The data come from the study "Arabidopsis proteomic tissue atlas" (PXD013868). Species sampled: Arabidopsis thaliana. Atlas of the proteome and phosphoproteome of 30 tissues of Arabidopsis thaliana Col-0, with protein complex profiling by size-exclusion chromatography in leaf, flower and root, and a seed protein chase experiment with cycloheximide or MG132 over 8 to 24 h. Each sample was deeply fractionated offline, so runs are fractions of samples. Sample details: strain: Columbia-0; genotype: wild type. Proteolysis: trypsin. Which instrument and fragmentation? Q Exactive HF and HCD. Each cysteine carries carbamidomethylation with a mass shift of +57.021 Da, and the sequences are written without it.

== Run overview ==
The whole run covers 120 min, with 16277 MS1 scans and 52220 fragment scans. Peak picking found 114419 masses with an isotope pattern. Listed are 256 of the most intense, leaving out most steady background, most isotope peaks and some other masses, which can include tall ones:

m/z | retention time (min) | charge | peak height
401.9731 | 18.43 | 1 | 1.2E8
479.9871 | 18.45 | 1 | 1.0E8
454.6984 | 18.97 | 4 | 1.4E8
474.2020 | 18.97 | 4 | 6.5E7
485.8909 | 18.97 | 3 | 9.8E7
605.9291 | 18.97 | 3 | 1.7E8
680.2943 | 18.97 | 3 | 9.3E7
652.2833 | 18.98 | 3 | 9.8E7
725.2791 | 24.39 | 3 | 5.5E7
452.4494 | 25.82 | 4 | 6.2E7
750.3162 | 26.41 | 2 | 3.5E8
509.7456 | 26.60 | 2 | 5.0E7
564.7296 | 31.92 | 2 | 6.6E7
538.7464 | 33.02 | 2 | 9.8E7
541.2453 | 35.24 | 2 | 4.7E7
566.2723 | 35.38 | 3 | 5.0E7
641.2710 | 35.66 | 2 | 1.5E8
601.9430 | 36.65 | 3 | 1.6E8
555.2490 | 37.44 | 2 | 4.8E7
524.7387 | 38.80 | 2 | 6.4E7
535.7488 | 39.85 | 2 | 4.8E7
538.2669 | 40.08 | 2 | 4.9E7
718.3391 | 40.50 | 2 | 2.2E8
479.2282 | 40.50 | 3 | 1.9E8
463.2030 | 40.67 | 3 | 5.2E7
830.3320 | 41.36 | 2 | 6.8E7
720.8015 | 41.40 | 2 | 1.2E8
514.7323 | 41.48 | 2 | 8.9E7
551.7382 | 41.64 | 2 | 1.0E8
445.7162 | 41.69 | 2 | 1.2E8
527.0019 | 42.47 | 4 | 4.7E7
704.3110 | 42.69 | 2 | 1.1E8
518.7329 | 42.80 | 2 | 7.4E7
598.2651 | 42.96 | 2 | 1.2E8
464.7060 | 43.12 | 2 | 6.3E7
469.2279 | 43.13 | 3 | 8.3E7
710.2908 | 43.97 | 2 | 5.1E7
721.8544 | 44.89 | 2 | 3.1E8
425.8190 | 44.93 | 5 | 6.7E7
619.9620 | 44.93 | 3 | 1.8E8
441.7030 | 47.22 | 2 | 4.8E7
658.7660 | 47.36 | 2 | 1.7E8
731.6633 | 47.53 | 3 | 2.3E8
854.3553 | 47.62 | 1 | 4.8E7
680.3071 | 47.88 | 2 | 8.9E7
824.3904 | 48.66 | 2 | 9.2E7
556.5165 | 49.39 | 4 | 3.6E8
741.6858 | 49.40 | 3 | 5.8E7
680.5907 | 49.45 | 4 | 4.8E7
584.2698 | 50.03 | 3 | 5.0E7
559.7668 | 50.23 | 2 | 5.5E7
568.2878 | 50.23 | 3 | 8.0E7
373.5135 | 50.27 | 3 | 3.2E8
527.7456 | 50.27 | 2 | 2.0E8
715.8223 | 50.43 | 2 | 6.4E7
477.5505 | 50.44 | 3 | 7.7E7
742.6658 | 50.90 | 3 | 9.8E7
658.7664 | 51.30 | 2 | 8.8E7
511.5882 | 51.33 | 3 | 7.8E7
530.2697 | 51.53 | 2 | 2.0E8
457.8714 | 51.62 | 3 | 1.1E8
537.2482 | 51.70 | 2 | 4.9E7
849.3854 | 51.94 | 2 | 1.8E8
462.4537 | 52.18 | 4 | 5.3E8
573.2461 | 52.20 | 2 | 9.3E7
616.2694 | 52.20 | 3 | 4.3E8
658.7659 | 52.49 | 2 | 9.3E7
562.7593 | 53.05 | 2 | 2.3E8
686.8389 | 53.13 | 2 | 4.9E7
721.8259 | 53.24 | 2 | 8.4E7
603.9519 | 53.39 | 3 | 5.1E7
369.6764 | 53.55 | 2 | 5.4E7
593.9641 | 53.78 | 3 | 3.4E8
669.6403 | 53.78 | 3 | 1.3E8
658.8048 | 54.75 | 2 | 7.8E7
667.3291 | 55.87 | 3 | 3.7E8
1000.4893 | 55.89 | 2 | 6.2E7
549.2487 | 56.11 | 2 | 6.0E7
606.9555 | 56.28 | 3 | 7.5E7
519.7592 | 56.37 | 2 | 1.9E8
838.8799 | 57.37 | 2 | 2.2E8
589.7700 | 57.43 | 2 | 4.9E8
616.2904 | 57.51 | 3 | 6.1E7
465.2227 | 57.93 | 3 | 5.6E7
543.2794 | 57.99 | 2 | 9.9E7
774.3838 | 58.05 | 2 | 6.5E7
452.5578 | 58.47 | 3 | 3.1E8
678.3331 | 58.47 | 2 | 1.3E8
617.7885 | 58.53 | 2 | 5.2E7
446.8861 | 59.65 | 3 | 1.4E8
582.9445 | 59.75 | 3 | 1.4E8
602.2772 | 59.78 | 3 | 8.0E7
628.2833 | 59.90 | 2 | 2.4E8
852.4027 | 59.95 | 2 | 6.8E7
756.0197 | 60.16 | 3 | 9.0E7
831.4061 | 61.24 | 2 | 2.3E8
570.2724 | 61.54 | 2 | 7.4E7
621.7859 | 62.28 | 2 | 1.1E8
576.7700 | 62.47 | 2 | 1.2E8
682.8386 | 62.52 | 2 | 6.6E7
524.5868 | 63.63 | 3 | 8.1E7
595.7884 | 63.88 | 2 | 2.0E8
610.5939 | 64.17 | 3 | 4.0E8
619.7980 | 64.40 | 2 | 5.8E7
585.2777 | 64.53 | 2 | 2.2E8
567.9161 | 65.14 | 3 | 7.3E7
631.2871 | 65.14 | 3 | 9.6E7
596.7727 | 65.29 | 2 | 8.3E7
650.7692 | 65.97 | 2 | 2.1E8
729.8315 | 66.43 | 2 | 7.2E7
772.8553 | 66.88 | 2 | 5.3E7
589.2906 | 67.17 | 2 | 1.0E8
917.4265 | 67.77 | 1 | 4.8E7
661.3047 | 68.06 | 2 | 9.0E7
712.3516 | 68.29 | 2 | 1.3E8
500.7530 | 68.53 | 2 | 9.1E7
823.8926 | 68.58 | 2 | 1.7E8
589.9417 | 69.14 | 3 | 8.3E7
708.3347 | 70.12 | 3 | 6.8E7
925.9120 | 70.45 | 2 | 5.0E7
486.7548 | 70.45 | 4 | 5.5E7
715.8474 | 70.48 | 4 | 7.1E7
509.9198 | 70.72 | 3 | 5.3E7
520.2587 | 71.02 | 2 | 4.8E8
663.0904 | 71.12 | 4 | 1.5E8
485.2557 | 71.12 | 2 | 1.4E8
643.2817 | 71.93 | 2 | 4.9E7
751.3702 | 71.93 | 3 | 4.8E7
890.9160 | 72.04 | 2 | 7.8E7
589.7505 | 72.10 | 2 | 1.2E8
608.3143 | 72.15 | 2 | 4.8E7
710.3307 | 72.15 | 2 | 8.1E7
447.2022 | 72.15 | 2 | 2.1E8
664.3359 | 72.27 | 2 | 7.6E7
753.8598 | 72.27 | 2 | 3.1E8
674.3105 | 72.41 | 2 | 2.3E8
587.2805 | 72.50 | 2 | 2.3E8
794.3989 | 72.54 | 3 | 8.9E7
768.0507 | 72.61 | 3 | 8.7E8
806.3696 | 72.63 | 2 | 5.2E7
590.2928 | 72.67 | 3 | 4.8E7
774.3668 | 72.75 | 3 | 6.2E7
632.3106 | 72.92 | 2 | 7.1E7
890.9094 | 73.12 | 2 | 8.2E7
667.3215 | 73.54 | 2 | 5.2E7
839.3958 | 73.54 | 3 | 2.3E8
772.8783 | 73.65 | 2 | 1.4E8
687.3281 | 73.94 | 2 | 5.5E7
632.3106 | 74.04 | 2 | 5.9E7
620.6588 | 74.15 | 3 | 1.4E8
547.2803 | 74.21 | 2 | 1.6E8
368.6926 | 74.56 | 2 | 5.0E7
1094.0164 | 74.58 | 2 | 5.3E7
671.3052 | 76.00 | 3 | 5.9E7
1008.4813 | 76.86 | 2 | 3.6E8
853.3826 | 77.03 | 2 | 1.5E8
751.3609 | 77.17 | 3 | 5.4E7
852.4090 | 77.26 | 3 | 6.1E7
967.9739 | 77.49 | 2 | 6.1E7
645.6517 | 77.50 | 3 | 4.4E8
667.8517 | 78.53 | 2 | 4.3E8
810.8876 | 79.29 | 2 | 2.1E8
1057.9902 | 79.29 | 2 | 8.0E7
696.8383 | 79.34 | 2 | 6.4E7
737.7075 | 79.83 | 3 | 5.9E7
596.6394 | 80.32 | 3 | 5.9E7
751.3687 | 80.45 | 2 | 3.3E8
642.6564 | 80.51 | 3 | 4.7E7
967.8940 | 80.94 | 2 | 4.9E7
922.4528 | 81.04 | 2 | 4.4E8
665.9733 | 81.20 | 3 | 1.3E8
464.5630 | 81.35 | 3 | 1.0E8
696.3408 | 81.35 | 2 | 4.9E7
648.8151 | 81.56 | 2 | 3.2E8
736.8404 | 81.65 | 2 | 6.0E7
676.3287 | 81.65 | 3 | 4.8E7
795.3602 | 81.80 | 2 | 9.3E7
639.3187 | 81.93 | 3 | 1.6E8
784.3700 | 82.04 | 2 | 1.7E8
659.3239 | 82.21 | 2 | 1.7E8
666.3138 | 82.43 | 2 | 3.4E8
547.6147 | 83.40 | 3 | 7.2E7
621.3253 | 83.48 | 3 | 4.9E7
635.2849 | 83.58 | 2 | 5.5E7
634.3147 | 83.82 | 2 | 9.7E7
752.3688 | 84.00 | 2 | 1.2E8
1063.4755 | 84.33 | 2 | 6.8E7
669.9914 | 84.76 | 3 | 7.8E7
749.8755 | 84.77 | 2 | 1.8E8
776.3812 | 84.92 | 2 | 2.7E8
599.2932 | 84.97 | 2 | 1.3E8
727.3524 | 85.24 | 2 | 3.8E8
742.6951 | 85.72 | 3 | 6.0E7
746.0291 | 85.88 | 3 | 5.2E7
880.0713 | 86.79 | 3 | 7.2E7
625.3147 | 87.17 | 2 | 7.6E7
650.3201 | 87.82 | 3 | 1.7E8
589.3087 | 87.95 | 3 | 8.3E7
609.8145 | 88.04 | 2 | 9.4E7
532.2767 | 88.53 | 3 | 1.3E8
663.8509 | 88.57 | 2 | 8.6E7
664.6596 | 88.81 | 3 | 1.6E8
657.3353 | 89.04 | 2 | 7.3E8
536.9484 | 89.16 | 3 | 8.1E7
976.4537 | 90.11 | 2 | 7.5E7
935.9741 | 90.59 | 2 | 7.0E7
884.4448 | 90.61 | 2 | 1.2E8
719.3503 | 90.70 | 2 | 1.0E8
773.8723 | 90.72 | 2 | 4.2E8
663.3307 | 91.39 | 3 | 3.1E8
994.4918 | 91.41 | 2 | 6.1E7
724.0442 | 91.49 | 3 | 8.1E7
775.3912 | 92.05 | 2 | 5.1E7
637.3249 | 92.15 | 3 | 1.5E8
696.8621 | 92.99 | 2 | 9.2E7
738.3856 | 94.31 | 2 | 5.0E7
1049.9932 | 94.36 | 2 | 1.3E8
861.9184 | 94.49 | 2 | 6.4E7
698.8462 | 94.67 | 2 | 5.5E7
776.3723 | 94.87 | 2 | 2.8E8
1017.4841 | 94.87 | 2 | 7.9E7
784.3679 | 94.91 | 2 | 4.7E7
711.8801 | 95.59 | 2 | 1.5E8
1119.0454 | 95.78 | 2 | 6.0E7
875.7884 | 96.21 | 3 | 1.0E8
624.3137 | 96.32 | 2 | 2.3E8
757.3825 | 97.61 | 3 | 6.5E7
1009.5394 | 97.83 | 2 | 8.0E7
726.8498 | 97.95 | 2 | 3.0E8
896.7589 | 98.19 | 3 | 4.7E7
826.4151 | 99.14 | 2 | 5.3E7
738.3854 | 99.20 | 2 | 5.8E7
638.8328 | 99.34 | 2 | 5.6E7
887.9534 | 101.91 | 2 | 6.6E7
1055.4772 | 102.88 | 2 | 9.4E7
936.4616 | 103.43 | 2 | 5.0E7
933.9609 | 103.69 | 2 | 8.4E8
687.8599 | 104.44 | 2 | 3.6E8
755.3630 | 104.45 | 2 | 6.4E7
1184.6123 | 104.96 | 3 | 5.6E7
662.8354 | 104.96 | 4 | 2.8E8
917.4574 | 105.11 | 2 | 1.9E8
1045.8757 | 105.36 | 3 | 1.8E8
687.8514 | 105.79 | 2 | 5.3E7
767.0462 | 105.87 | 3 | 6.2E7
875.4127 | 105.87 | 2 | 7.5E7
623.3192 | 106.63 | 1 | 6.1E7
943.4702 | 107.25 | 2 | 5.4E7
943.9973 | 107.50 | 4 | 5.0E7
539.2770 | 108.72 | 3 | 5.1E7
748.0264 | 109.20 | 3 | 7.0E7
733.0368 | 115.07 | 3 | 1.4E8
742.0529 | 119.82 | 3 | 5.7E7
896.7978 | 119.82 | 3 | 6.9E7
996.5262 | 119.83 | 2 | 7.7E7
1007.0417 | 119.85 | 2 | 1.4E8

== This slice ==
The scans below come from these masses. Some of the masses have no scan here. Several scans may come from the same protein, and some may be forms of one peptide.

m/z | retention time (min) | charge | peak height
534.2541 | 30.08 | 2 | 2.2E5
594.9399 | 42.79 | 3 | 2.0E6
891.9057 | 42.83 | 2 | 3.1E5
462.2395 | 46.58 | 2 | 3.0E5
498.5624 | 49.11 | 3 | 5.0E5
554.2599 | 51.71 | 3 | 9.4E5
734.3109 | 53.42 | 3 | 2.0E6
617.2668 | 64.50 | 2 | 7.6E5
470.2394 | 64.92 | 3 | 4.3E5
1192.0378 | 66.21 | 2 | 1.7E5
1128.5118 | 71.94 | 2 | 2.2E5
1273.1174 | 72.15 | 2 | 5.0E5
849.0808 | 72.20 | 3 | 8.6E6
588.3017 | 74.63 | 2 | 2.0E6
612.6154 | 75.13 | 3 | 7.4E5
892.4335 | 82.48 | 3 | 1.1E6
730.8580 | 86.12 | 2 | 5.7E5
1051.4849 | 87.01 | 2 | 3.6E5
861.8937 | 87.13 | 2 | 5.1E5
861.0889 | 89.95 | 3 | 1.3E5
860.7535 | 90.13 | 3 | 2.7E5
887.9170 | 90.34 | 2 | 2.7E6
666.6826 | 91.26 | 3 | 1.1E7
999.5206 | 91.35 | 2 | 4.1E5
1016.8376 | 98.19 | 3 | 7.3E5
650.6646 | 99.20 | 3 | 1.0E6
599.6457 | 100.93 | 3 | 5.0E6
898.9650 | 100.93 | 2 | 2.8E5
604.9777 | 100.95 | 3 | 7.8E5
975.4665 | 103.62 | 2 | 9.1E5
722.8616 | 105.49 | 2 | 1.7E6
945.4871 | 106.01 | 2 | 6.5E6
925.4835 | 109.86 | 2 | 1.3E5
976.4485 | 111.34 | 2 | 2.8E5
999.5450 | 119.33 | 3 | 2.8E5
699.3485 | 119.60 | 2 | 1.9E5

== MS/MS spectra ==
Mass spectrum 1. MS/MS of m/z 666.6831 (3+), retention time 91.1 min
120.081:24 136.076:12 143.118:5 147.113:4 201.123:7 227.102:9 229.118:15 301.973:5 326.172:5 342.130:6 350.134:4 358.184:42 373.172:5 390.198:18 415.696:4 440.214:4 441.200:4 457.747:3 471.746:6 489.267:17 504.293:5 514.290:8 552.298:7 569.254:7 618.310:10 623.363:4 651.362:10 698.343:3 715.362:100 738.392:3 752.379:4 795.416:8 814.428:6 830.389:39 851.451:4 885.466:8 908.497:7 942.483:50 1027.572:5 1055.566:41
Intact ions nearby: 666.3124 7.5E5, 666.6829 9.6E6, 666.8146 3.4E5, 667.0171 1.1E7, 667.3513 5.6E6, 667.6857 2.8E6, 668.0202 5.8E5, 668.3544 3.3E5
Fragment ions: 147.113 y1, 390.198 y3, 489.267 y4, 618.310 y5, 715.362 y6, 358.184 y6^2, 830.389 y7, 415.696 y7^2, 552.298 b5, 651.362 b6, 814.428 b7, 885.466 b8, 942.483 b9, 471.746 b9^2, 1055.566 b10, 373.172 y3-NH3, 698.343 y6-NH3, 623.363 a6, 1027.572 a10, 201.123 internal-ID-CO, 227.102 internal-PE, 229.118 internal-ID, 326.172 internal-IDP, 342.130 internal-DPE, 440.214 internal-PEVN, 441.200 internal-DPEV, 504.293 internal-PGLHV, 569.254 internal-PEVNE, 120.081 imm. F, 136.076 imm. Y
Likeliest peptide: FPGLHVYAGIIDPEVNEK (prob. 99%)
Source protein: Uracil phosphoribosyltransferase, chloroplastic (UPP, Q9M336)

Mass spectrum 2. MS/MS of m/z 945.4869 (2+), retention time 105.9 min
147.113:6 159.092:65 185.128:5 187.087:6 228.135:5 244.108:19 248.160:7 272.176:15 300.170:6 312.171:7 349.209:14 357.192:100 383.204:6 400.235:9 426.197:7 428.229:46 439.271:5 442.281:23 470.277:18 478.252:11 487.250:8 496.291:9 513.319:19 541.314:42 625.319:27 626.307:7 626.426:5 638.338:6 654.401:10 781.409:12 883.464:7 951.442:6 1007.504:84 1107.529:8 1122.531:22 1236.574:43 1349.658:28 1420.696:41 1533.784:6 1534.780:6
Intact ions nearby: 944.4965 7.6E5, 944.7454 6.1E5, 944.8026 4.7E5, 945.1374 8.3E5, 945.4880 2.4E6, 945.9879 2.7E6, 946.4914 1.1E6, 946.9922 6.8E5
Fragment ions: 147.113 y1, 248.160 y2, 349.209 y3, 478.252 y4, 625.319 y5, 781.409 y7, 1007.504 y9, 1122.531 y10, 1236.574 y11, 1349.658 y12, 1420.696 y13, 1533.784 y14, 357.192 b3, 470.277 b4, 541.314 b5, 654.401 b6, 883.464 b8, 442.281 a4, 513.319 a5, 185.128 internal-IA, 228.135 internal-LN, 244.108 internal-GW, 272.176 internal-WI-CO, 300.170 internal-WI, 428.229 internal-GWIA, 159.092 imm. W, 1534.780 y14+i
Likeliest peptide: IGWIALNDPEGVFETTK (prob. 99%)
Source protein: S-alkyl-thiohydroximate lyase SUR1 (SUR1, Q9SIV0)

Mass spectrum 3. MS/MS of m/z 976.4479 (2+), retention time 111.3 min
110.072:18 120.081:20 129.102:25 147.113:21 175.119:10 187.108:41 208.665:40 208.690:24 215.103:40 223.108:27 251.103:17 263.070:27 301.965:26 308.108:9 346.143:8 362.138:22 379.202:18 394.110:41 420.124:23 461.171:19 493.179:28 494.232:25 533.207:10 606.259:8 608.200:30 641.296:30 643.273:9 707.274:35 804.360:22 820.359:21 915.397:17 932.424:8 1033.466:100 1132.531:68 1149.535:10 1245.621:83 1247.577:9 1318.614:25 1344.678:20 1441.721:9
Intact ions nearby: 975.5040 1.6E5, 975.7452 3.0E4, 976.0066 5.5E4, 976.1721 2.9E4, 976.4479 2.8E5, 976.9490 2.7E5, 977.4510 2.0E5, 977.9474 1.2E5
Fragment ions: 147.113 y1, 379.202 y3, 494.232 y4, 641.296 y5, 804.360 y6, 932.424 y7, 1033.466 y8, 1132.531 y9, 1245.621 y10, 1344.678 y11, 215.103 b2, 346.143 b3, 461.171 b4, 608.200 b5, 707.274 b6, 820.359 b7, 129.102 y1-H2O, 915.397 y7-NH3, 643.273 b6-CH4SO, 187.108 a2, 263.070 internal-DM[Oxidation], 362.138 internal-DM[Oxidation]V, 394.110 internal-MDM[Oxidation], 493.179 internal-VMDM[Oxidation], 120.081 imm. F
Likeliest peptide: DVMDM[Oxidation]VLVTQYFDTMK (prob. 98%)
Source protein: Hypersensitive-induced response protein 1 (HIR1, Q9FM19)

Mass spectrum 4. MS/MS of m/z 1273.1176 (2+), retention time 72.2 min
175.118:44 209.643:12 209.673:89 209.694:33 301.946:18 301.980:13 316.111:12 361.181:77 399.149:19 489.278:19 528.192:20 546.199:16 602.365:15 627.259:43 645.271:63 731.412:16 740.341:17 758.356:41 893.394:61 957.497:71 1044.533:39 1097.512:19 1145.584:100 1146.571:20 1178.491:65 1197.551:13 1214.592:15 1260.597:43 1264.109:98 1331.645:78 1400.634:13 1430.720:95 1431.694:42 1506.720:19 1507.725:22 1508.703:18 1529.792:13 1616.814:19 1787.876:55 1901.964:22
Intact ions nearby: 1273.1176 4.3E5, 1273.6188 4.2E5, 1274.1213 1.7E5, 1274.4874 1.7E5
Fragment ions: 175.118 y1, 361.181 y3, 489.278 y4, 602.365 y5, 731.412 y6, 957.497 y8, 1044.533 y9, 1145.584 y10, 1260.597 y11, 1331.645 y12, 1430.720 y13, 1529.792 y14, 1616.814 y15, 1787.876 y17, 546.199 b5, 645.271 b6, 758.356 b7, 1214.592 b12, 1400.634 b14, 399.149 b4-H2O, 528.192 b5-H2O, 627.259 b6-H2O, 740.341 b7-H2O, 1097.512 b11-H2O, 1197.551 b12-NH3, 1264.109 precursor-H2O^2, 316.111 internal-GEE
Likeliest peptide: ETGEEVLGNSVVADTSPEELKGER (prob. 99%)
Source protein: Senescence/dehydration-associated protein At3g51250 (At3g51250, Q9SD22)

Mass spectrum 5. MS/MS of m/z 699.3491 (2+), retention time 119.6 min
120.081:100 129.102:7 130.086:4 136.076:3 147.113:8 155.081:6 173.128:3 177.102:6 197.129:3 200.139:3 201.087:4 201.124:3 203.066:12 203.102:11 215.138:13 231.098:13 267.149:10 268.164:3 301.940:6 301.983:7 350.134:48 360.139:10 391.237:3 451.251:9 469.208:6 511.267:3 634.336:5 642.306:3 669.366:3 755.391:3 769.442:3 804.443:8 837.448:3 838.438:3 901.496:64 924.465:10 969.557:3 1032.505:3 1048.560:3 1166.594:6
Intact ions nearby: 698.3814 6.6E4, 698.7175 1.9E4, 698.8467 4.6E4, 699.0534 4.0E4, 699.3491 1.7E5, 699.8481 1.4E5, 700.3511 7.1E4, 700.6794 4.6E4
Fragment ions: 147.113 y1, 391.237 y3, 634.336 y5, 804.443 y7, 901.496 y8, 451.251 y8^2, 1048.560 y9, 203.066 b2, 350.134 b3, 129.102 y1-H2O, 130.086 y1-NH3, 155.081 internal-PG, 268.164 internal-PGL, 511.267 internal-PGLGW, 642.306 internal-PGLGWM, 120.081 imm. F
Likeliest peptide: SDFFPGLGWMLK (prob. 99%)
Source protein: Alpha-1,3-mannosyl-glycoprotein 2-beta-N-acetylglucosaminyltransferase (GNTI, Q9XGM8)

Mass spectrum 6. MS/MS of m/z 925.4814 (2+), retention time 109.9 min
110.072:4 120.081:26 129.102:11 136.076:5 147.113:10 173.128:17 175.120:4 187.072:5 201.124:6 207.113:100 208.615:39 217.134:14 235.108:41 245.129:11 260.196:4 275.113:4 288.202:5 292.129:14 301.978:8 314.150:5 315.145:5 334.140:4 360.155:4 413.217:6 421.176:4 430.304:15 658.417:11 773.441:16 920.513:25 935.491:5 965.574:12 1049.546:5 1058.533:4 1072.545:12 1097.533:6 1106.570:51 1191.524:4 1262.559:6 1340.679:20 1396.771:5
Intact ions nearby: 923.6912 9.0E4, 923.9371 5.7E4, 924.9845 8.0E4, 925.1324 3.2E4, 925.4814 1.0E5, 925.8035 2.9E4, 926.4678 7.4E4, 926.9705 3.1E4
Fragment ions: -
Likeliest peptide: unassigned

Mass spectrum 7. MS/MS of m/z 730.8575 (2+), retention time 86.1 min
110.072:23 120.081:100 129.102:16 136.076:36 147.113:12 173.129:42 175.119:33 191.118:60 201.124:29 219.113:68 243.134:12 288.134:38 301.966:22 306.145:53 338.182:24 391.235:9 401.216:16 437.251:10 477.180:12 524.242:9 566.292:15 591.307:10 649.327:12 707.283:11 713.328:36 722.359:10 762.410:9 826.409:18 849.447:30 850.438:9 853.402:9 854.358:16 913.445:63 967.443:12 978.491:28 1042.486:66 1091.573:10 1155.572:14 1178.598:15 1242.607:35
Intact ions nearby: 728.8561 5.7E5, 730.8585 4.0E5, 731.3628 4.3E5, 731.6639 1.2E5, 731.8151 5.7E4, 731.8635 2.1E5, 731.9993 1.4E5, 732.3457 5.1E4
Fragment ions: 175.119 y1, 338.182 y2, 437.251 y3, 566.292 y4, 713.328 y5, 826.409 y6, 913.445 y7, 1042.486 y8, 1155.572 y9, 1242.607 y10, 219.113 b2, 306.145 b3, 649.327 y5-CH4SO, 762.410 y6-CH4SO, 849.447 y7-CH4SO, 978.491 y8-CH4SO, 1091.573 y9-CH4SO, 1178.598 y10-CH4SO, 288.134 b3-H2O, 401.216 b4-H2O, 191.118 a2, 173.129 internal-SL-CO, 201.124 internal-SL, 243.134 internal-LE, 120.081 imm. F, 136.076 imm. Y
Likeliest peptide: FASLESIM[Oxidation]EVYR (prob. 99%)
Source protein: Flavonol 3-O-glucosyltransferase UGT76E12 (UGT76E12, Q94AB5)

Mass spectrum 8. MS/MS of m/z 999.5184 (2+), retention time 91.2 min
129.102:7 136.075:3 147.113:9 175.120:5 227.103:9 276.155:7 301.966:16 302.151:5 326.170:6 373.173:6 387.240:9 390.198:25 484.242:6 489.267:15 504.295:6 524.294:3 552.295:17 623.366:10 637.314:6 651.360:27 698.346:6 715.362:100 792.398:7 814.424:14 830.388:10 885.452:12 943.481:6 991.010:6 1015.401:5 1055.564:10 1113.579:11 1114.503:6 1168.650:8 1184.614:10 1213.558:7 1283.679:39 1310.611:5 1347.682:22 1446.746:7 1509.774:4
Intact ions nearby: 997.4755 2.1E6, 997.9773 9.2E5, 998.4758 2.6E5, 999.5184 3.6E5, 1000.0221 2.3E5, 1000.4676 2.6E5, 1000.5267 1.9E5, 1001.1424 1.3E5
The same neutral mass as scan 1, in a different charge state and at about the same time. The peaks in common include that scan's b6, b7, b10, y1, y3, y4, y6 and y7.
Fragment ions: 147.113 y1, 276.155 y2, 390.198 y3, 489.267 y4, 715.362 y6, 830.388 y7, 943.481 y8, 1113.579 y10, 1184.614 y11, 1347.682 y12, 1446.746 y13, 302.151 b3, 552.295 b5, 651.360 b6, 814.424 b7, 1055.564 b10, 1168.650 b11, 1283.679 b12, 1509.774 b14, 129.102 y1-H2O, 373.173 y3-NH3, 524.294 a5, 623.366 a6, 991.010 precursor-NH3^2, 227.103 internal-PE, 326.170 internal-IDP, 504.295 internal-PGLHV, 136.075 imm. Y
Likeliest peptide: FPGLHVYAGIIDPEVNEK (prob. 99%)
Source protein: Uracil phosphoribosyltransferase, chloroplastic (UPP, Q9M336)

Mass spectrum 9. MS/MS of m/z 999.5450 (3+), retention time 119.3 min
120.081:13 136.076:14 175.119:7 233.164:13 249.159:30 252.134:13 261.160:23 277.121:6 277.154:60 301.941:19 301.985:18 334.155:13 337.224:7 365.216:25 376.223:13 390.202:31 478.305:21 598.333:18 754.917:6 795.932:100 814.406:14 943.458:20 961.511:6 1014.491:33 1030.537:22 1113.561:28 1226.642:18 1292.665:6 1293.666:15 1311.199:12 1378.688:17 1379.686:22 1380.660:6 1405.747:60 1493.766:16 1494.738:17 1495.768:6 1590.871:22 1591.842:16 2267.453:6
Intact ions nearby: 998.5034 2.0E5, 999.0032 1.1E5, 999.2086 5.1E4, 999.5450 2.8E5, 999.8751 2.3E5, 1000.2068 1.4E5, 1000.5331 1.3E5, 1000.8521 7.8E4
Fragment ions: -
Likeliest peptide: none found

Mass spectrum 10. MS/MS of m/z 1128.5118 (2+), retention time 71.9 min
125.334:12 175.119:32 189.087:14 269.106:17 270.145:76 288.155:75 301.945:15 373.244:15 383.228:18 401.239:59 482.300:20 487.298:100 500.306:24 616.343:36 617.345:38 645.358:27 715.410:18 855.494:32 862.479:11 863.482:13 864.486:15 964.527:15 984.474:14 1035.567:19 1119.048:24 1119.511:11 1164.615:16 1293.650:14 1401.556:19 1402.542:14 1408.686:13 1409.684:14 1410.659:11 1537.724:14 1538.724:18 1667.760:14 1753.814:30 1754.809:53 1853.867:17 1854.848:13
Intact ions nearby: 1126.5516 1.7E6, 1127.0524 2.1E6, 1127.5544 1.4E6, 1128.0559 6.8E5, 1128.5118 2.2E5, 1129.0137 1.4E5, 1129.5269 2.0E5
Fragment ions: 645.358 y6, 855.494 y8, 269.106 b2, 1401.556 b12, 1119.511 precursor-H2O^2
Likeliest peptide: HMIEDDCTDNGIPLPNVTSK (prob. 60%)
Source protein: SKP1-like protein 1B (SKP1B, Q9FHW7), if the peptide is right

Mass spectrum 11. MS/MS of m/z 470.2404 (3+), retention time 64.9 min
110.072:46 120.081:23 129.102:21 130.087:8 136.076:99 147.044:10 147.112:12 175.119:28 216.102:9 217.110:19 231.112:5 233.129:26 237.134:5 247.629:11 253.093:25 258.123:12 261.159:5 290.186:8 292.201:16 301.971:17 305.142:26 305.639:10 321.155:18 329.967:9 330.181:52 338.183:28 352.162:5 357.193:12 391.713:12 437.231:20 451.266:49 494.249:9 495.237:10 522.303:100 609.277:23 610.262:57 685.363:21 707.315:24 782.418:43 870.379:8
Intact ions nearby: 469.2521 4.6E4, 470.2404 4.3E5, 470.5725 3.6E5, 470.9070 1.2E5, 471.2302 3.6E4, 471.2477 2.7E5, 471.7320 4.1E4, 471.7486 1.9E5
Fragment ions: 175.119 y1, 338.183 y2, 451.266 y3, 522.303 y4, 685.363 y5, 782.418 y6, 391.713 y6^2, 321.155 y2-NH3, 258.123 b2-H2O, 357.193 b3-H2O, 494.249 b4-H2O, 495.237 b4-NH3, 247.629 b4-H2O^2, 609.277 b5-H2O, 610.262 b5-NH3, 305.142 b5-H2O^2, 707.315 b6-NH3, 870.379 b7-NH3, 237.134 internal-VH, 253.093 internal-HD, 352.162 internal-VHD, 110.072 imm. H, 120.081 imm. F, 136.076 imm. Y
Likeliest peptide: QFVHDPYALYR (prob. 99%)
Source protein: Alpha-1,3-mannosyl-glycoprotein 2-beta-N-acetylglucosaminyltransferase (GNTI, Q9XGM8)

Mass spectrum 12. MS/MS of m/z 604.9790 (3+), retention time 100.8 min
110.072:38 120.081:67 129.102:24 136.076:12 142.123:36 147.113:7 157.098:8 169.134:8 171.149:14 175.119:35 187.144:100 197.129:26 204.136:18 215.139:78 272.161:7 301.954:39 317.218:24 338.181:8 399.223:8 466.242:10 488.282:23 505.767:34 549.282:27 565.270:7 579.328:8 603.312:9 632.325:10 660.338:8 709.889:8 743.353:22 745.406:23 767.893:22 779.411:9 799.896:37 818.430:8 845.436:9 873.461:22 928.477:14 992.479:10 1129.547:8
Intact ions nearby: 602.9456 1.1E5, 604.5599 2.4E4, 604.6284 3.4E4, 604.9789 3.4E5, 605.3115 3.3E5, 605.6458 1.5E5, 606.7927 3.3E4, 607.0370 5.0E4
Fragment ions: 175.119 y1, 488.282 y4, 603.312 y5, 845.436 y7, 992.479 y8, 1129.547 y9, 565.270 y9^2, 743.353 y13^2, 799.896 y14^2, 215.139 b2, 928.477 y8-CH4SO, 767.893 y14-CH4SO^2, 197.129 b2-H2O, 187.144 a2, 129.102 internal-GV-CO, 157.098 internal-GV, 272.161 internal-TIG, 399.223 internal-IGVE, 110.072 imm. H
Likeliest peptide: ITIGVEAHM[Oxidation]LEDALER (prob. 99%)
Source protein: S-alkyl-thiohydroximate lyase SUR1 (SUR1, Q9SIV0)

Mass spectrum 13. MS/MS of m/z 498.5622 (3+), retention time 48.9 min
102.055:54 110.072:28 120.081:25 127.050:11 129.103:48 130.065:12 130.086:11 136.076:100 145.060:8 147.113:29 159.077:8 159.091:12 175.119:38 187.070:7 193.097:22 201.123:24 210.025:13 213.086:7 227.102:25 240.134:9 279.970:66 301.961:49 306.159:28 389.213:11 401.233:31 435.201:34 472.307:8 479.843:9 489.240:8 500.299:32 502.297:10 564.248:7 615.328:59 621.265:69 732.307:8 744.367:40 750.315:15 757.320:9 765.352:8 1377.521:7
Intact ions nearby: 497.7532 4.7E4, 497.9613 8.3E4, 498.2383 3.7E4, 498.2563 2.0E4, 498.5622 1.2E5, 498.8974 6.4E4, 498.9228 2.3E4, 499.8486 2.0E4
Fragment ions: 175.119 y1, 306.159 y2, 435.201 y3, 564.248 y4, 621.265 y5, 750.315 y6, 401.233 b3, 201.123 b3^2, 500.299 b4, 615.328 b5, 744.367 b6, 472.307 a4, 102.055 imm. E
Likeliest peptide: RLMVDEEGEEMR (prob. 99%)
Source protein: Flavonol 3-O-glucosyltransferase UGT76E12 (UGT76E12, Q94AB5)

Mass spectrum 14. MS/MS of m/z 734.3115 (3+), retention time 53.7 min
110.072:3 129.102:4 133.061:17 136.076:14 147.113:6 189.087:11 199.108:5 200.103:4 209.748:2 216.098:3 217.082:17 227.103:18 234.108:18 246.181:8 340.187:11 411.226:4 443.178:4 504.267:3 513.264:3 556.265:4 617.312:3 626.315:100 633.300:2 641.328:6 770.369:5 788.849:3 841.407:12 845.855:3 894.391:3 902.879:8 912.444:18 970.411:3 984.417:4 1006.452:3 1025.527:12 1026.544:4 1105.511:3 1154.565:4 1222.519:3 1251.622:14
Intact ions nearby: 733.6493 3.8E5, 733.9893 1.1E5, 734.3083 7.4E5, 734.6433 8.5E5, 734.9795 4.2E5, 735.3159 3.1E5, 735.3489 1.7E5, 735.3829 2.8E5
Fragment ions: 133.061 y1, 234.108 y2, 788.849 b15^2, 845.855 b16^2, 902.879 b18^2, 984.417 b19^2, 216.098 y2-H2O, 217.082 y2-NH3, 110.072 imm. H, 136.076 imm. Y
Likeliest peptide: KPGSDN[Deamidated]GFHVSDYGNNGGYTN (prob. 45%) / KPGSDNGFHVSDYGNN[Deamidated]GGYTN (prob. 20%) / KPGSDNGFHVSDYGN[Deamidated]NGGYTN (prob. 10%)
The doubt is over which residue is modified.
Source protein: Putative extensin (At2g46630, Q9ZNU3), if the peptide is right

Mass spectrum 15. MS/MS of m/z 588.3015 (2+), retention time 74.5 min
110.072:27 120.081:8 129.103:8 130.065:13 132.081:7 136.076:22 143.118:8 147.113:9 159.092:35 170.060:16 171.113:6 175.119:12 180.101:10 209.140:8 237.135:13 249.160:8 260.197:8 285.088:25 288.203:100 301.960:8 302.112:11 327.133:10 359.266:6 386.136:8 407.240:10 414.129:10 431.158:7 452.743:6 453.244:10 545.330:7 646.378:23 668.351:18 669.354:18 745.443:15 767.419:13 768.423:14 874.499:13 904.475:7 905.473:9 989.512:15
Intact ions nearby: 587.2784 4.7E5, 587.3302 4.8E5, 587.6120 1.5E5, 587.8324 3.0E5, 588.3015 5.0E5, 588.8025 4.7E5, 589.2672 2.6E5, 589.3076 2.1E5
Fragment ions: 147.113 y1, 260.197 y2, 359.266 y3, 545.330 y5, 646.378 y6, 745.443 y7, 874.499 y8, 989.512 y9, 302.112 b2, 431.158 b3, 129.103 y1-H2O, 159.092 imm. W
Likeliest peptide: WDEVTADVLK (prob. 99%)
Source protein: Probable 2-oxoglutarate-dependent dioxygenase AOP1 (AOP1, Q9ZTA3)

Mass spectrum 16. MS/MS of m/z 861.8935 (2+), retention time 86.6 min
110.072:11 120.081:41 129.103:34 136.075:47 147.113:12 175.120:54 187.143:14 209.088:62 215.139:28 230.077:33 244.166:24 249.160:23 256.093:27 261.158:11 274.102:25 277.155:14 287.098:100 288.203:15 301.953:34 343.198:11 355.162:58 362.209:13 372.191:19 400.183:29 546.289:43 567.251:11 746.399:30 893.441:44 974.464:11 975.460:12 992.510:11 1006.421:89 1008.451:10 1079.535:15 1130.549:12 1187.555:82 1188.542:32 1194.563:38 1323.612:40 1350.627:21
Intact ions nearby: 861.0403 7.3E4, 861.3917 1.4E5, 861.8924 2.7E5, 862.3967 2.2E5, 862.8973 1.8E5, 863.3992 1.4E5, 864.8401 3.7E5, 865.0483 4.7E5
Fragment ions: 175.120 y1, 288.203 y2, 546.289 y4, 746.399 y6, 893.441 y7, 992.510 y8, 1079.535 y9, 1194.563 y10, 1323.612 y11, 230.077 b2, 287.098 b3, 400.183 b4, 372.191 a4
Likeliest peptide: DNGLEDSVM[Oxidation]TVEEIR (prob. 99%)
Source protein: Vacuolar protein sorting-associated protein 25 (VPS25, Q8VZC9)

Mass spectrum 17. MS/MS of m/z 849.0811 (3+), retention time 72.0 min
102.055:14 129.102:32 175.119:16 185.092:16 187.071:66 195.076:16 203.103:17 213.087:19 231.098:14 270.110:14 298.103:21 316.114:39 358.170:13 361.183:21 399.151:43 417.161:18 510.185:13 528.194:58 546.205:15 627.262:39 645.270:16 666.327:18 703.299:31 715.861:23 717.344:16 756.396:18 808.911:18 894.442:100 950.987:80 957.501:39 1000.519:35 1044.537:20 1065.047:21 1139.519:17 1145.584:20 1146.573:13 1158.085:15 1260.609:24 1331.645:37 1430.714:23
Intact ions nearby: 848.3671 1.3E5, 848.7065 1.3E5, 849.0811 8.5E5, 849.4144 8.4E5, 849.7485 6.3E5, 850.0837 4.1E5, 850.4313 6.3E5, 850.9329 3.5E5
The same neutral mass as scan 4, in a different charge state and at about the same time. The peaks in common include that scan's y1, y3, y8, y9, y10, y11, y12 and y13.
Fragment ions: 175.119 y1, 361.183 y3, 957.501 y8, 1044.537 y9, 1145.584 y10, 1260.609 y11, 1331.645 y12, 666.327 y12^2, 1430.714 y13, 715.861 y13^2, 808.911 y15^2, 894.442 y17^2, 950.987 y18^2, 1000.519 y19^2, 1065.047 y20^2, 231.098 b2, 417.161 b4, 546.205 b5, 645.270 b6, 756.396 y14-H2O^2, 213.087 b2-H2O, 270.110 b3-H2O, 399.151 b4-H2O, 528.194 b5-H2O, 627.262 b6-H2O, 102.055 a1, 203.103 a2, 185.092 internal-SP, 187.071 internal-GE, 298.103 internal-GEE-H2O, 316.114 internal-GEE, 358.170 internal-GNSV
Likeliest peptide: ETGEEVLGNSVVADTSPEELKGER (prob. 99%)
Source protein: Senescence/dehydration-associated protein At3g51250 (At3g51250, Q9SD22)

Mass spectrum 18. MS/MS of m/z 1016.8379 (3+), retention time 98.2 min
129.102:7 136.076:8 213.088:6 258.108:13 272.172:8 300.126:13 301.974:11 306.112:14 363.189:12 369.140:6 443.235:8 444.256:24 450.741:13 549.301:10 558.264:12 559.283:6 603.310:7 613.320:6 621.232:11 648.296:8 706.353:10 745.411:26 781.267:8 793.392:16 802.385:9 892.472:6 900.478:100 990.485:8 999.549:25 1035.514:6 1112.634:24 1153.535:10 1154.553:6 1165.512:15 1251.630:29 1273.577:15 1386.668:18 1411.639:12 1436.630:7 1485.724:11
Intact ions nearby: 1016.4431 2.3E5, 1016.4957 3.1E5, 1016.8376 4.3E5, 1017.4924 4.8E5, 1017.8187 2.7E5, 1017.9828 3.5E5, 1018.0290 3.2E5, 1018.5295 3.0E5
Fragment ions: 603.310 y5, 900.478 y8, 450.741 y8^2, 999.549 y9, 1112.634 y10, 793.392 b6, 1165.512 b9, 1436.630 b12, 990.485 y19-H2O^2, 613.320 internal-PDSSLL, 136.076 imm. Y
Likeliest peptide: KVELCYEQDPSSPDSSLLVPSILEEGR with an M+1 precursor (prob. 90%)
Source protein: Protein TORNADO 1 (TRN1, Q9FJ57)

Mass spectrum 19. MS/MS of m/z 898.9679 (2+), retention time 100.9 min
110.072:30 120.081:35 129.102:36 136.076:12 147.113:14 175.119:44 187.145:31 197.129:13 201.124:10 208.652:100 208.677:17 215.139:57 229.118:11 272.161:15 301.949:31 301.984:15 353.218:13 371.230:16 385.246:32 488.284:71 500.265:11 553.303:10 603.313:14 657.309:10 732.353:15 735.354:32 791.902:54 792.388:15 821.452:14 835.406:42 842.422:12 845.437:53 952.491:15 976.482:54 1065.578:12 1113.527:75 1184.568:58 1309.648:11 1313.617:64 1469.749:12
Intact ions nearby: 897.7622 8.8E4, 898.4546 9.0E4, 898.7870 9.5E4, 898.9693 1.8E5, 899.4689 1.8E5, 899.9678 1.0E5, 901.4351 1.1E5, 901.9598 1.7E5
Relative to scan 12, this peptide measures about 15.99 Da lighter. The peaks in common include scan 12's b2, y1, y4, y5 and y7. Shifted by that mass, divided by the ion's charge: that scan's y8 to 976.482, y13^2 to 735.354, y14^2 to 791.902.
Fragment ions: 175.119 y1, 488.284 y4, 603.313 y5, 732.353 y6, 845.437 y7, 976.482 y8, 1113.527 y9, 1184.568 y10, 1313.617 y11, 657.309 y11^2, 735.354 y13^2, 791.902 y14^2, 842.422 y15^2, 215.139 b2, 385.246 b4, 821.452 b8, 952.491 b9, 1065.578 b10, 1309.648 b12, 197.129 b2-H2O, 187.145 a2, 201.124 internal-VE-CO, 229.118 internal-VE, 272.161 internal-TIG, 371.230 internal-TIGV, 110.072 imm. H
Likeliest peptide: ITIGVEAHMLEDALER (prob. 99%)
Source protein: S-alkyl-thiohydroximate lyase SUR1 (SUR1, Q9SIV0)

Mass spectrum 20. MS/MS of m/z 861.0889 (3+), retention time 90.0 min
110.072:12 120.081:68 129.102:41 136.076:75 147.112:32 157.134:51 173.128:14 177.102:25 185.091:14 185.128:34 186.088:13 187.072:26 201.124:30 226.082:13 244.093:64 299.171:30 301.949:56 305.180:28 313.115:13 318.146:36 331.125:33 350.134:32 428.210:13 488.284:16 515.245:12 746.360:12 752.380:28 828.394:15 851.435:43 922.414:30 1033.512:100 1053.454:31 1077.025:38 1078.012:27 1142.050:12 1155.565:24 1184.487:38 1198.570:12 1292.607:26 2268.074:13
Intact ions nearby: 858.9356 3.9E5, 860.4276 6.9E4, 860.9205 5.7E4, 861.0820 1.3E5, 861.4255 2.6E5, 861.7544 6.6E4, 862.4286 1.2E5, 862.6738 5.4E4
Fragment ions: 147.112 y1, 305.180 y3, 1155.565 y11, 1292.607 y12, 1033.512 y19^2, 1077.025 y20^2, 1198.570 y22^2, 185.128 b2, 299.171 b3, 428.210 b4, 515.245 b5, 129.102 y1-H2O, 922.414 b17-H2O^2, 157.134 a2, 173.128 internal-SL-CO, 185.091 internal-SP, 186.088 internal-AN, 201.124 internal-SL, 226.082 internal-NE-H2O, 244.093 internal-NE, 313.115 internal-NES-H2O, 331.125 internal-NES, 110.072 imm. H, 120.081 imm. F, 136.076 imm. Y
Likeliest peptide: LANESPSLTDFIHGDTYSVEVGTK with an M+1 precursor (prob. 90%)
Source protein: Lipoyl synthase, mitochondrial (LIP1, Q9ZWT1)

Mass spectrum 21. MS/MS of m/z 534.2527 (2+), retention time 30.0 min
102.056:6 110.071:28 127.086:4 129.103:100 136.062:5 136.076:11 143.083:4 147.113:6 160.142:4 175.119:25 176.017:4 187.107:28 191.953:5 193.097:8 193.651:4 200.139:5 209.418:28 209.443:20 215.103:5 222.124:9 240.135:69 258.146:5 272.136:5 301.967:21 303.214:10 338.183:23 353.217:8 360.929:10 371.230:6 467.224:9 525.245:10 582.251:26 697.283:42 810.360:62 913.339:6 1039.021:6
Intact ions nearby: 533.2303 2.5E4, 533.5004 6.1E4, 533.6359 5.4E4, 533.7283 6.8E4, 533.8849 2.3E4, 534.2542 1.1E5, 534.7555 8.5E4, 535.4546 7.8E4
Fragment ions: 175.119 y1, 338.183 y2, 467.224 y3, 582.251 y4, 697.283 y5, 810.360 y6, 258.146 b2, 371.230 b3, 240.135 b2-H2O, 353.217 b3-H2O, 102.056 a1, 525.245 precursor-H2O^2, 136.076 imm. Y
Likeliest peptide: EKIDDEYR (prob. 99%)
Source protein: Transmembrane 9 superfamily member 7 (TMN7, Q9LIC2) (or a close relative)

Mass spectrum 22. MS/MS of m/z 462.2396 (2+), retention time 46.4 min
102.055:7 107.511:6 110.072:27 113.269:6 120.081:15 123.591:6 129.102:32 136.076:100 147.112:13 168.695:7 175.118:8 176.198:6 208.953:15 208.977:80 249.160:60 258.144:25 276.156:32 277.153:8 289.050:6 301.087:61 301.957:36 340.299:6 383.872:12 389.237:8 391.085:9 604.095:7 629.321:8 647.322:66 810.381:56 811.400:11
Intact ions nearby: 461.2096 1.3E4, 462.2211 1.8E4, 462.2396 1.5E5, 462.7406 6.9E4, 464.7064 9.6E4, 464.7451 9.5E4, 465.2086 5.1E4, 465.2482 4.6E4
Fragment ions: 147.112 y1, 276.156 y2, 389.237 y3, 647.322 y5, 810.381 y6, 277.153 b2, 129.102 y1-H2O, 258.144 y2-H2O, 249.160 a2, 102.055 imm. E, 136.076 imm. Y
Likeliest peptide: LYEELEK (prob. 98%)
Source protein: E2 ubiquitin-conjugating enzyme (AT9943_LOCUS12879, A0A7G2EVM4)

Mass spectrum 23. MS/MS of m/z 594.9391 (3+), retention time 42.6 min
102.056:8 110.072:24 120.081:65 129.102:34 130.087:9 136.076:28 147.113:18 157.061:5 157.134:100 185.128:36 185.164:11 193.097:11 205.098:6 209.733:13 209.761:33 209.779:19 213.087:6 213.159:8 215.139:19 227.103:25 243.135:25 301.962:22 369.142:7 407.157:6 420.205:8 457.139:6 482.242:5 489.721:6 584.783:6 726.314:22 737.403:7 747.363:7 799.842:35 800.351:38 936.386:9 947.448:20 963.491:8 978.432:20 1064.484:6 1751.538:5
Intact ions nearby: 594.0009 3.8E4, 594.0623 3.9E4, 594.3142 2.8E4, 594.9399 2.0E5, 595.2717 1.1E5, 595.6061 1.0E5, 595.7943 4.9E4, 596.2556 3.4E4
Fragment ions: 147.113 y1, 420.205 y4, 936.386 y8, 1064.484 y9, 726.314 y13^2, 799.842 y14^2, 185.128 b2, 129.102 y1-H2O, 130.087 y1-NH3, 157.134 a2, 205.098 internal-FG, 407.157 internal-FGSD, 102.056 imm. E, 120.081 imm. F
Likeliest peptide: ALFGSDQKEEEEGSEK (prob. 90%)
Source protein: Zinc finger CCCH domain-containing protein 67 (At5g63260, Q5RJC5)

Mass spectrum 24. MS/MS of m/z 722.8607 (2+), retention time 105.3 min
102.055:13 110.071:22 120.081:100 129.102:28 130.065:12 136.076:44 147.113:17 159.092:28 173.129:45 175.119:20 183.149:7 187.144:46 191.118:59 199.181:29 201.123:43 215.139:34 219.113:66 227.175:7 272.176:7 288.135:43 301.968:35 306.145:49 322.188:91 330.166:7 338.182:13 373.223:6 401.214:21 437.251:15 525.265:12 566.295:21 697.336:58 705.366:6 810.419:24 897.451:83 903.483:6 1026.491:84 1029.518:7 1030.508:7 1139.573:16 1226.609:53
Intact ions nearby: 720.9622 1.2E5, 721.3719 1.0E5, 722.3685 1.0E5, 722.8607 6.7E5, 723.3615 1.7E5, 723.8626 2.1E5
Against scan 7, this peptide measures about 15.99 Da lighter. Shared peaks include that scan's b2, b3, y1, y2, y3 and y4. Shifted by that mass: scan 7's y5 to 697.336, y6 to 810.419, y7 to 897.451, y8 to 1026.491, y9 to 1139.573.
Fragment ions: 175.119 y1, 338.182 y2, 437.251 y3, 566.295 y4, 697.336 y5, 810.419 y6, 897.451 y7, 1026.491 y8, 1139.573 y9, 1226.609 y10, 219.113 b2, 306.145 b3, 288.135 b3-H2O, 191.118 a2, 173.129 internal-SL-CO, 201.123 internal-SL, 330.166 internal-SLE, 102.055 imm. E, 120.081 imm. F, 136.076 imm. Y
Likeliest peptide: FASLESIMEVYR (prob. 99%)
Source protein: Flavonol 3-O-glucosyltransferase UGT76E12 (UGT76E12, Q94AB5)

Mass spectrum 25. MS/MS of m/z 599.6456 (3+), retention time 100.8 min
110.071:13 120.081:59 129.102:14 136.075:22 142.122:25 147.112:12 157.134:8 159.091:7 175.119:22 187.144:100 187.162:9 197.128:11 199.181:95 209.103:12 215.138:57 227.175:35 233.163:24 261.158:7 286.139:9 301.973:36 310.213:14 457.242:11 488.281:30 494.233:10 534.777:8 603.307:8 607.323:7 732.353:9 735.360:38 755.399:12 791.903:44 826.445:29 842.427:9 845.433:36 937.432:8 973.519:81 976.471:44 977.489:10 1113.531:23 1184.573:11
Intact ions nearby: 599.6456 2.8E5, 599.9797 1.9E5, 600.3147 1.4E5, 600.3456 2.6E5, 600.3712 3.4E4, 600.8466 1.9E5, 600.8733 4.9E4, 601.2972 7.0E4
The same neutral mass as scan 19, at another charge and at about the same time. Recurring here: that scan's y6, y7, y8, y9, y10, y13^2, y14^2 and y15^2.
Fragment ions: 175.119 y1, 488.281 y4, 603.307 y5, 732.353 y6, 845.433 y7, 976.471 y8, 1113.531 y9, 1184.573 y10, 735.360 y13^2, 791.903 y14^2, 842.427 y15^2, 215.138 b2, 197.128 b2-H2O, 310.213 b3-H2O, 187.144 a2, 209.103 internal-AH, 286.139 internal-GVE, 110.071 imm. H
Likeliest peptide: ITIGVEAHMLEDALER (prob. 99%)
Source protein: S-alkyl-thiohydroximate lyase SUR1 (SUR1, Q9SIV0)

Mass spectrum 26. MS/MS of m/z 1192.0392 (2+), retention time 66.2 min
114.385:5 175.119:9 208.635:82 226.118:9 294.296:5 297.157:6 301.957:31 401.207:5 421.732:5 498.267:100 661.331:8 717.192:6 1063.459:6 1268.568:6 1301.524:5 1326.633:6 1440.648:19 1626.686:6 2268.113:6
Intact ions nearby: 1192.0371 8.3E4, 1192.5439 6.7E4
Fragment ions: 175.119 y1, 401.207 y3, 498.267 y4, 661.331 y5, 1268.568 y11, 1440.648 y13, 1626.686 y14, 226.118 internal-PQ, 297.157 internal-PQA
Likeliest peptide: GVTPQASDWN[Deamidated]GYQASSAYPPER with an M+1 precursor (prob. 85%)
Source protein: Zinc finger CCCH domain-containing protein 67 (At5g63260, Q5RJC5)

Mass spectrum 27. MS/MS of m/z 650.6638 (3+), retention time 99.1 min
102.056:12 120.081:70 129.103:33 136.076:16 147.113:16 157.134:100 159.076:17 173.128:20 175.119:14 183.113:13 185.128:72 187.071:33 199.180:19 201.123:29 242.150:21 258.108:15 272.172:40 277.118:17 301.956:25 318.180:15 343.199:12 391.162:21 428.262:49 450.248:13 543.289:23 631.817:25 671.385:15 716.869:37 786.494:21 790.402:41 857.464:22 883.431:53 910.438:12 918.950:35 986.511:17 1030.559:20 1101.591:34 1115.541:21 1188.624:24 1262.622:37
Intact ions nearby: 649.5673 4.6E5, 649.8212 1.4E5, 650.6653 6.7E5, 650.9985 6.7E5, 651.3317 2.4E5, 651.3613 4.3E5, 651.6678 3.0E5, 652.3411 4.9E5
Fragment ions: 175.119 y1, 272.172 y2, 428.262 y4, 543.289 y5, 671.385 y6, 857.464 y7, 986.511 y8, 1115.541 y9, 1262.622 y10, 631.817 y10^2, 716.869 y12^2, 790.402 y13^2, 883.431 y15^2, 918.950 y16^2, 185.128 b2, 242.150 b3, 910.438 y16-NH3^2, 157.134 a2, 159.076 internal-GE-CO, 187.071 internal-GE, 258.108 internal-AGE, 277.118 internal-EF, 318.180 internal-FGI, 391.162 internal-GEFG, 102.056 imm. E, 120.081 imm. F
Likeliest peptide: IAGEFGIFEEWKDGVPR (prob. 99%)
Source protein: Alpha-1,3-mannosyl-glycoprotein 2-beta-N-acetylglucosaminyltransferase (GNTI, Q9XGM8)

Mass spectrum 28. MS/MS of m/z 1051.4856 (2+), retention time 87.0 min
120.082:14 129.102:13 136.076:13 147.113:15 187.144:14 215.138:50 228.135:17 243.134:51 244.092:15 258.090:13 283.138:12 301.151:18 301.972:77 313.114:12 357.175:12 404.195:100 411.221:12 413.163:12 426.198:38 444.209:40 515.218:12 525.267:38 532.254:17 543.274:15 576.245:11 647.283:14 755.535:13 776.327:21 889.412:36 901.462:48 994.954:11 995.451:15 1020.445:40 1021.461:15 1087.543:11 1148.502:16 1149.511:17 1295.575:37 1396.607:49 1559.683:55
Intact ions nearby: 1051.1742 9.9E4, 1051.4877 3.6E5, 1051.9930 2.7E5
Fragment ions: 147.113 y1, 404.195 y3, 532.254 y4, 647.283 y5, 776.327 y6, 889.412 y7, 1020.445 y8, 1148.502 y9, 1295.575 y10, 1396.607 y11, 1559.683 y12, 994.954 y16^2, 243.134 b2, 357.175 b3, 444.209 b4, 543.274 b5, 129.102 y1-H2O, 515.218 y4-NH3, 426.198 b4-H2O, 525.267 b5-H2O, 215.138 a2, 244.092 internal-EN, 258.090 internal-PC, 283.138 internal-NSV-H2O, 301.151 internal-NSV, 120.082 imm. F, 136.076 imm. Y, 995.451 y16^2+i, 1149.511 y9+i
Likeliest peptide: IENSVYTFQMLEDQPCK (prob. 99%)
Source protein: Transmembrane 9 superfamily member 7 (TMN7, Q9LIC2)

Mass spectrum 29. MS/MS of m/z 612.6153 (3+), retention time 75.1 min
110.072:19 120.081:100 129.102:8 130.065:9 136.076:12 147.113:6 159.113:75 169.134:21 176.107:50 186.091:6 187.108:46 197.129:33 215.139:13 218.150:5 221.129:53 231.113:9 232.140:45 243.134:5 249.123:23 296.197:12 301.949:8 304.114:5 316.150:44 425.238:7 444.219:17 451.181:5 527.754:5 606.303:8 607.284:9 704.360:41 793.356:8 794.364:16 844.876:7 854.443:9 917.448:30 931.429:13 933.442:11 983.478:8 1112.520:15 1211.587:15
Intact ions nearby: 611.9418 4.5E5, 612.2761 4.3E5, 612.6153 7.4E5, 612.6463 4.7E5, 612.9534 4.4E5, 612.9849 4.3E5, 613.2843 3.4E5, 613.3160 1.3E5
Fragment ions: 232.140 y2, 444.219 y4, 607.284 y5, 917.448 y8, 527.754 y9^2, 794.364 y13^2, 249.123 b2, 451.181 b4, 231.113 b2-H2O, 221.129 a2, 304.114 internal-TSD, 316.150 internal-SDI, 110.072 imm. H, 120.081 imm. F, 136.076 imm. Y
Likeliest peptide: FTSDIW[Dioxidation]HPNVYPDGR (prob. 85%)
Source protein: E2 ubiquitin-conjugating enzyme (AT9943_LOCUS12879, A0A7G2EVM4)

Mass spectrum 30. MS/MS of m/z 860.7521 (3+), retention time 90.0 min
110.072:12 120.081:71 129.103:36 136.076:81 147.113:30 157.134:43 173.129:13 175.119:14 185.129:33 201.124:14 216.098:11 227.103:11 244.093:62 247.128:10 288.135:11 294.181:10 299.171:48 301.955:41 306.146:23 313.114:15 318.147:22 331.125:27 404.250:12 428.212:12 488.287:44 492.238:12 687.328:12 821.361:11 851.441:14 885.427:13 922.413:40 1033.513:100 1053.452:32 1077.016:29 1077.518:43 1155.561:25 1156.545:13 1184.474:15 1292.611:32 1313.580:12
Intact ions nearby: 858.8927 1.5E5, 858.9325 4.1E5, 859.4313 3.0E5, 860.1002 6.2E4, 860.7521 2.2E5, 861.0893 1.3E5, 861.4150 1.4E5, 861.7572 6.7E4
Fragment ions: 147.113 y1, 404.250 y4, 1155.561 y11, 1292.611 y12, 1033.513 y19^2, 1077.016 y20^2, 185.129 b2, 299.171 b3, 428.212 b4, 129.103 y1-H2O, 922.413 b17-H2O^2, 157.134 a2, 173.129 internal-SL-CO, 201.124 internal-SL, 216.098 internal-NE-CO, 244.093 internal-NE, 313.114 internal-NES-H2O, 331.125 internal-NES, 110.072 imm. H, 120.081 imm. F, 136.076 imm. Y, 1077.518 y20^2+i
Likeliest peptide: LANESPSLTDFIHGDTYSVEVGTK (prob. 90%)
Source protein: Lipoyl synthase, mitochondrial (LIP1, Q9ZWT1)

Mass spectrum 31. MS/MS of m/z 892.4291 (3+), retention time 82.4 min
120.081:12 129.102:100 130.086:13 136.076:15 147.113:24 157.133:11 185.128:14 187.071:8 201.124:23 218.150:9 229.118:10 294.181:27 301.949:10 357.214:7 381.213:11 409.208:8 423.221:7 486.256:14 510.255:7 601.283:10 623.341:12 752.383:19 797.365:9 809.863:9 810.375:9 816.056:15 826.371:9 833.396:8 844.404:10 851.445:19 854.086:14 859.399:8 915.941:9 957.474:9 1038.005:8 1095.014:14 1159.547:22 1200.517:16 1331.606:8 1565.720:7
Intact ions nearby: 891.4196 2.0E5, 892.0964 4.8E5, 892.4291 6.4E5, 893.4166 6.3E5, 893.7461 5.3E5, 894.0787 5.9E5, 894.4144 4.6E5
Fragment ions: 147.113 y1, 218.150 y2, 381.213 y3, 510.255 y4, 797.365 y7, 809.863 y14^2, 859.399 y15^2, 915.941 y16^2, 1095.014 y20^2, 1159.547 y21^2, 816.056 y22^3, 229.118 b2, 357.214 b3, 486.256 b4, 601.283 b5, 844.404 b8, 129.102 y1-H2O, 130.086 y1-NH3, 201.124 a2, 120.081 imm. F, 136.076 imm. Y
Likeliest peptide: DLKEDGSVLVTNFESDKSAEEYAK with an M+1 precursor (prob. 99%)
Source protein: 1-(5-phosphoribosyl)-5-[(5-phosphoribosylamino)methylideneamino] imidazole-4-carboxamide isomerase HISN3, chloroplastic (HISN3, O82782)

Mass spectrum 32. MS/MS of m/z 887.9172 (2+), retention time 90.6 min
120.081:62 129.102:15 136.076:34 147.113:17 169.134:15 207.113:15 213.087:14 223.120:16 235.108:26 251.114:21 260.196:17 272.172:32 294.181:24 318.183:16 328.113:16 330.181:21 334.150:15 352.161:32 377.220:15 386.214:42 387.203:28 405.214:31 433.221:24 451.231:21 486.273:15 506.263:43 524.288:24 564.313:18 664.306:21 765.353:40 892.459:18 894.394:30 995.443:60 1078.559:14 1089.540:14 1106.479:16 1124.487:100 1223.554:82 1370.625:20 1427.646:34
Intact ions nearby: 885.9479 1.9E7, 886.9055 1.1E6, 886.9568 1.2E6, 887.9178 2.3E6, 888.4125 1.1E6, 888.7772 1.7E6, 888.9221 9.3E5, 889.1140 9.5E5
Fragment ions: 272.172 y2, 386.214 y3, 664.306 y5, 765.353 y6, 894.394 y7, 995.443 y8, 1124.487 y9, 1223.554 y10, 1370.625 y11, 1427.646 y12, 235.108 b2, 405.214 b4, 1106.479 y9-H2O, 330.181 b3-H2O, 387.203 b4-H2O, 207.113 a2, 377.220 a4, 318.183 internal-LGF, 120.081 imm. F, 136.076 imm. Y
Likeliest peptide: FSLGFVETETYDNPR (prob. 99%)
Source protein: hypothetical protein (At2g02910, A0A384LBR3)

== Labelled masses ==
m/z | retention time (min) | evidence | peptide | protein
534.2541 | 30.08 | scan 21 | EKIDDEYR | TMN7 (or a close relative)
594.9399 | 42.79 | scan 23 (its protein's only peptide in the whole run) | ALFGSDQKEEEEGSEK | At5g63260 (rests on one peptide)
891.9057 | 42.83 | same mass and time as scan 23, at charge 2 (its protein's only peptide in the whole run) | ALFGSDQKEEEEGSEK | At5g63260 (rests on one peptide)
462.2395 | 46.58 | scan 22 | LYEELEK | E2 ubiquitin-conjugating enzyme (A0A7G2EVM4)
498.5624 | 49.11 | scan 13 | RLMVDEEGEEMR | UGT76E12
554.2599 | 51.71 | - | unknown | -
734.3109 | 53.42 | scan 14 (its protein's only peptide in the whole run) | KPGSDN[Deamidated]GFHVSDYGNNGGYTN (only a guess) | Putative extensin (Q9ZNU3), if the peptide is right (rests on one peptide)
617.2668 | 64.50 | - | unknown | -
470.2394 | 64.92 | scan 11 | QFVHDPYALYR | GNTI
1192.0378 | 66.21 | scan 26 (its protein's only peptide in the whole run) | GVTPQASDWN[Deamidated]GYQASSAYPPER with an M+1 precursor | At5g63260 (rests on one peptide)
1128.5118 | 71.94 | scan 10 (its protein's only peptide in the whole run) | HMIEDDCTDNGIPLPNVTSK (uncertain) | SKP1B, if the peptide is right (rests on one peptide)
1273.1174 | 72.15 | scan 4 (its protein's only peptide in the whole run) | ETGEEVLGNSVVADTSPEELKGER | At3g51250 (rests on one peptide)
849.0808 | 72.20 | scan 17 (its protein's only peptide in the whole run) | ETGEEVLGNSVVADTSPEELKGER | At3g51250 (rests on one peptide)
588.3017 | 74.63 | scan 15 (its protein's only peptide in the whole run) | WDEVTADVLK | AOP1 (rests on one peptide)
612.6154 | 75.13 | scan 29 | FTSDIW[Dioxidation]HPNVYPDGR | E2 ubiquitin-conjugating enzyme (A0A7G2EVM4)
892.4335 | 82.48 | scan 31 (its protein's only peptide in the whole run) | DLKEDGSVLVTNFESDKSAEEYAK with an M+1 precursor | HISN3 (rests on one peptide)
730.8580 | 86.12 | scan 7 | FASLESIM[Oxidation]EVYR | UGT76E12
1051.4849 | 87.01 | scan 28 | IENSVYTFQMLEDQPCK | TMN7
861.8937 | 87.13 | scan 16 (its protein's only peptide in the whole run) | DNGLEDSVM[Oxidation]TVEEIR | VPS25 (rests on one peptide)
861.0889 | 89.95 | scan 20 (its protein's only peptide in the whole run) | LANESPSLTDFIHGDTYSVEVGTK with an M+1 precursor | LIP1 (rests on one peptide)
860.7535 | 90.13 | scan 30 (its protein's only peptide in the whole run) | LANESPSLTDFIHGDTYSVEVGTK | LIP1 (rests on one peptide)
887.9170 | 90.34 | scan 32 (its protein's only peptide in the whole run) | FSLGFVETETYDNPR | hypothetical protein (A0A384LBR3) (rests on one peptide)
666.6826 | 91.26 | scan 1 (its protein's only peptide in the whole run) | FPGLHVYAGIIDPEVNEK | UPP (rests on one peptide)
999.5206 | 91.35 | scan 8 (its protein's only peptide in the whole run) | FPGLHVYAGIIDPEVNEK | UPP (rests on one peptide)
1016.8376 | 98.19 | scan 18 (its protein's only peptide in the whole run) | KVELCYEQDPSSPDSSLLVPSILEEGR with an M+1 precursor | TRN1 (rests on one peptide)
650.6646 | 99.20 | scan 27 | IAGEFGIFEEWKDGVPR | GNTI
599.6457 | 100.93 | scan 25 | ITIGVEAHMLEDALER | SUR1
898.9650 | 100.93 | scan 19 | ITIGVEAHMLEDALER | SUR1
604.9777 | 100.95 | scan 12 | ITIGVEAHM[Oxidation]LEDALER | SUR1
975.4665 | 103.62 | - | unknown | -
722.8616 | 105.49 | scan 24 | FASLESIMEVYR | UGT76E12
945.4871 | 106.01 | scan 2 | IGWIALNDPEGVFETTK | SUR1
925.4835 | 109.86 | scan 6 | unknown | -
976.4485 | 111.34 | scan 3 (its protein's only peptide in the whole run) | DVMDM[Oxidation]VLVTQYFDTMK | HIR1 (rests on one peptide)
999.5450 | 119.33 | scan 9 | unknown | -
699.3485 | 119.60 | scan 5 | SDFFPGLGWMLK | GNTI

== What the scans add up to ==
- Scans 2, 12, 19 and 25: 2 peptides of S-alkyl-thiohydroximate lyase SUR1 (SUR1, Q9SIV0). These scans cover residues 285-301 and 416-431 of its 462 residues.
- Scans 5, 11 and 27: 3 peptides of Alpha-1,3-mannosyl-glycoprotein 2-beta-N-acetylglucosaminyltransferase (GNTI, Q9XGM8). These scans cover residues 248-270 and 395-411 of its 444 residues.
- Scans 7, 13 and 24: 2 peptides of Flavonol 3-O-glucosyltransferase UGT76E12 (UGT76E12, Q94AB5). These scans cover residues 191-202 and 413-424 of its 458 residues.
- Scans 21 and 28: 2 peptides of Transmembrane 9 superfamily member 7 (TMN7, Q9LIC2). These scans cover residues 89-105 and 122-129 of its 641 residues. 1 of the peptides could also come from a close relative.
- Scans 22 and 29: 2 peptides of E2 ubiquitin-conjugating enzyme (AT9943_LOCUS12879, A0A7G2EVM4). These scans cover residues 73-87 and 390-396 of its 689 residues.
- Scans 23 and 26: 2 peptides of Zinc finger CCCH domain-containing protein 67 (At5g63260, Q5RJC5). These scans cover residues 77-92 and 278-299 of its 435 residues.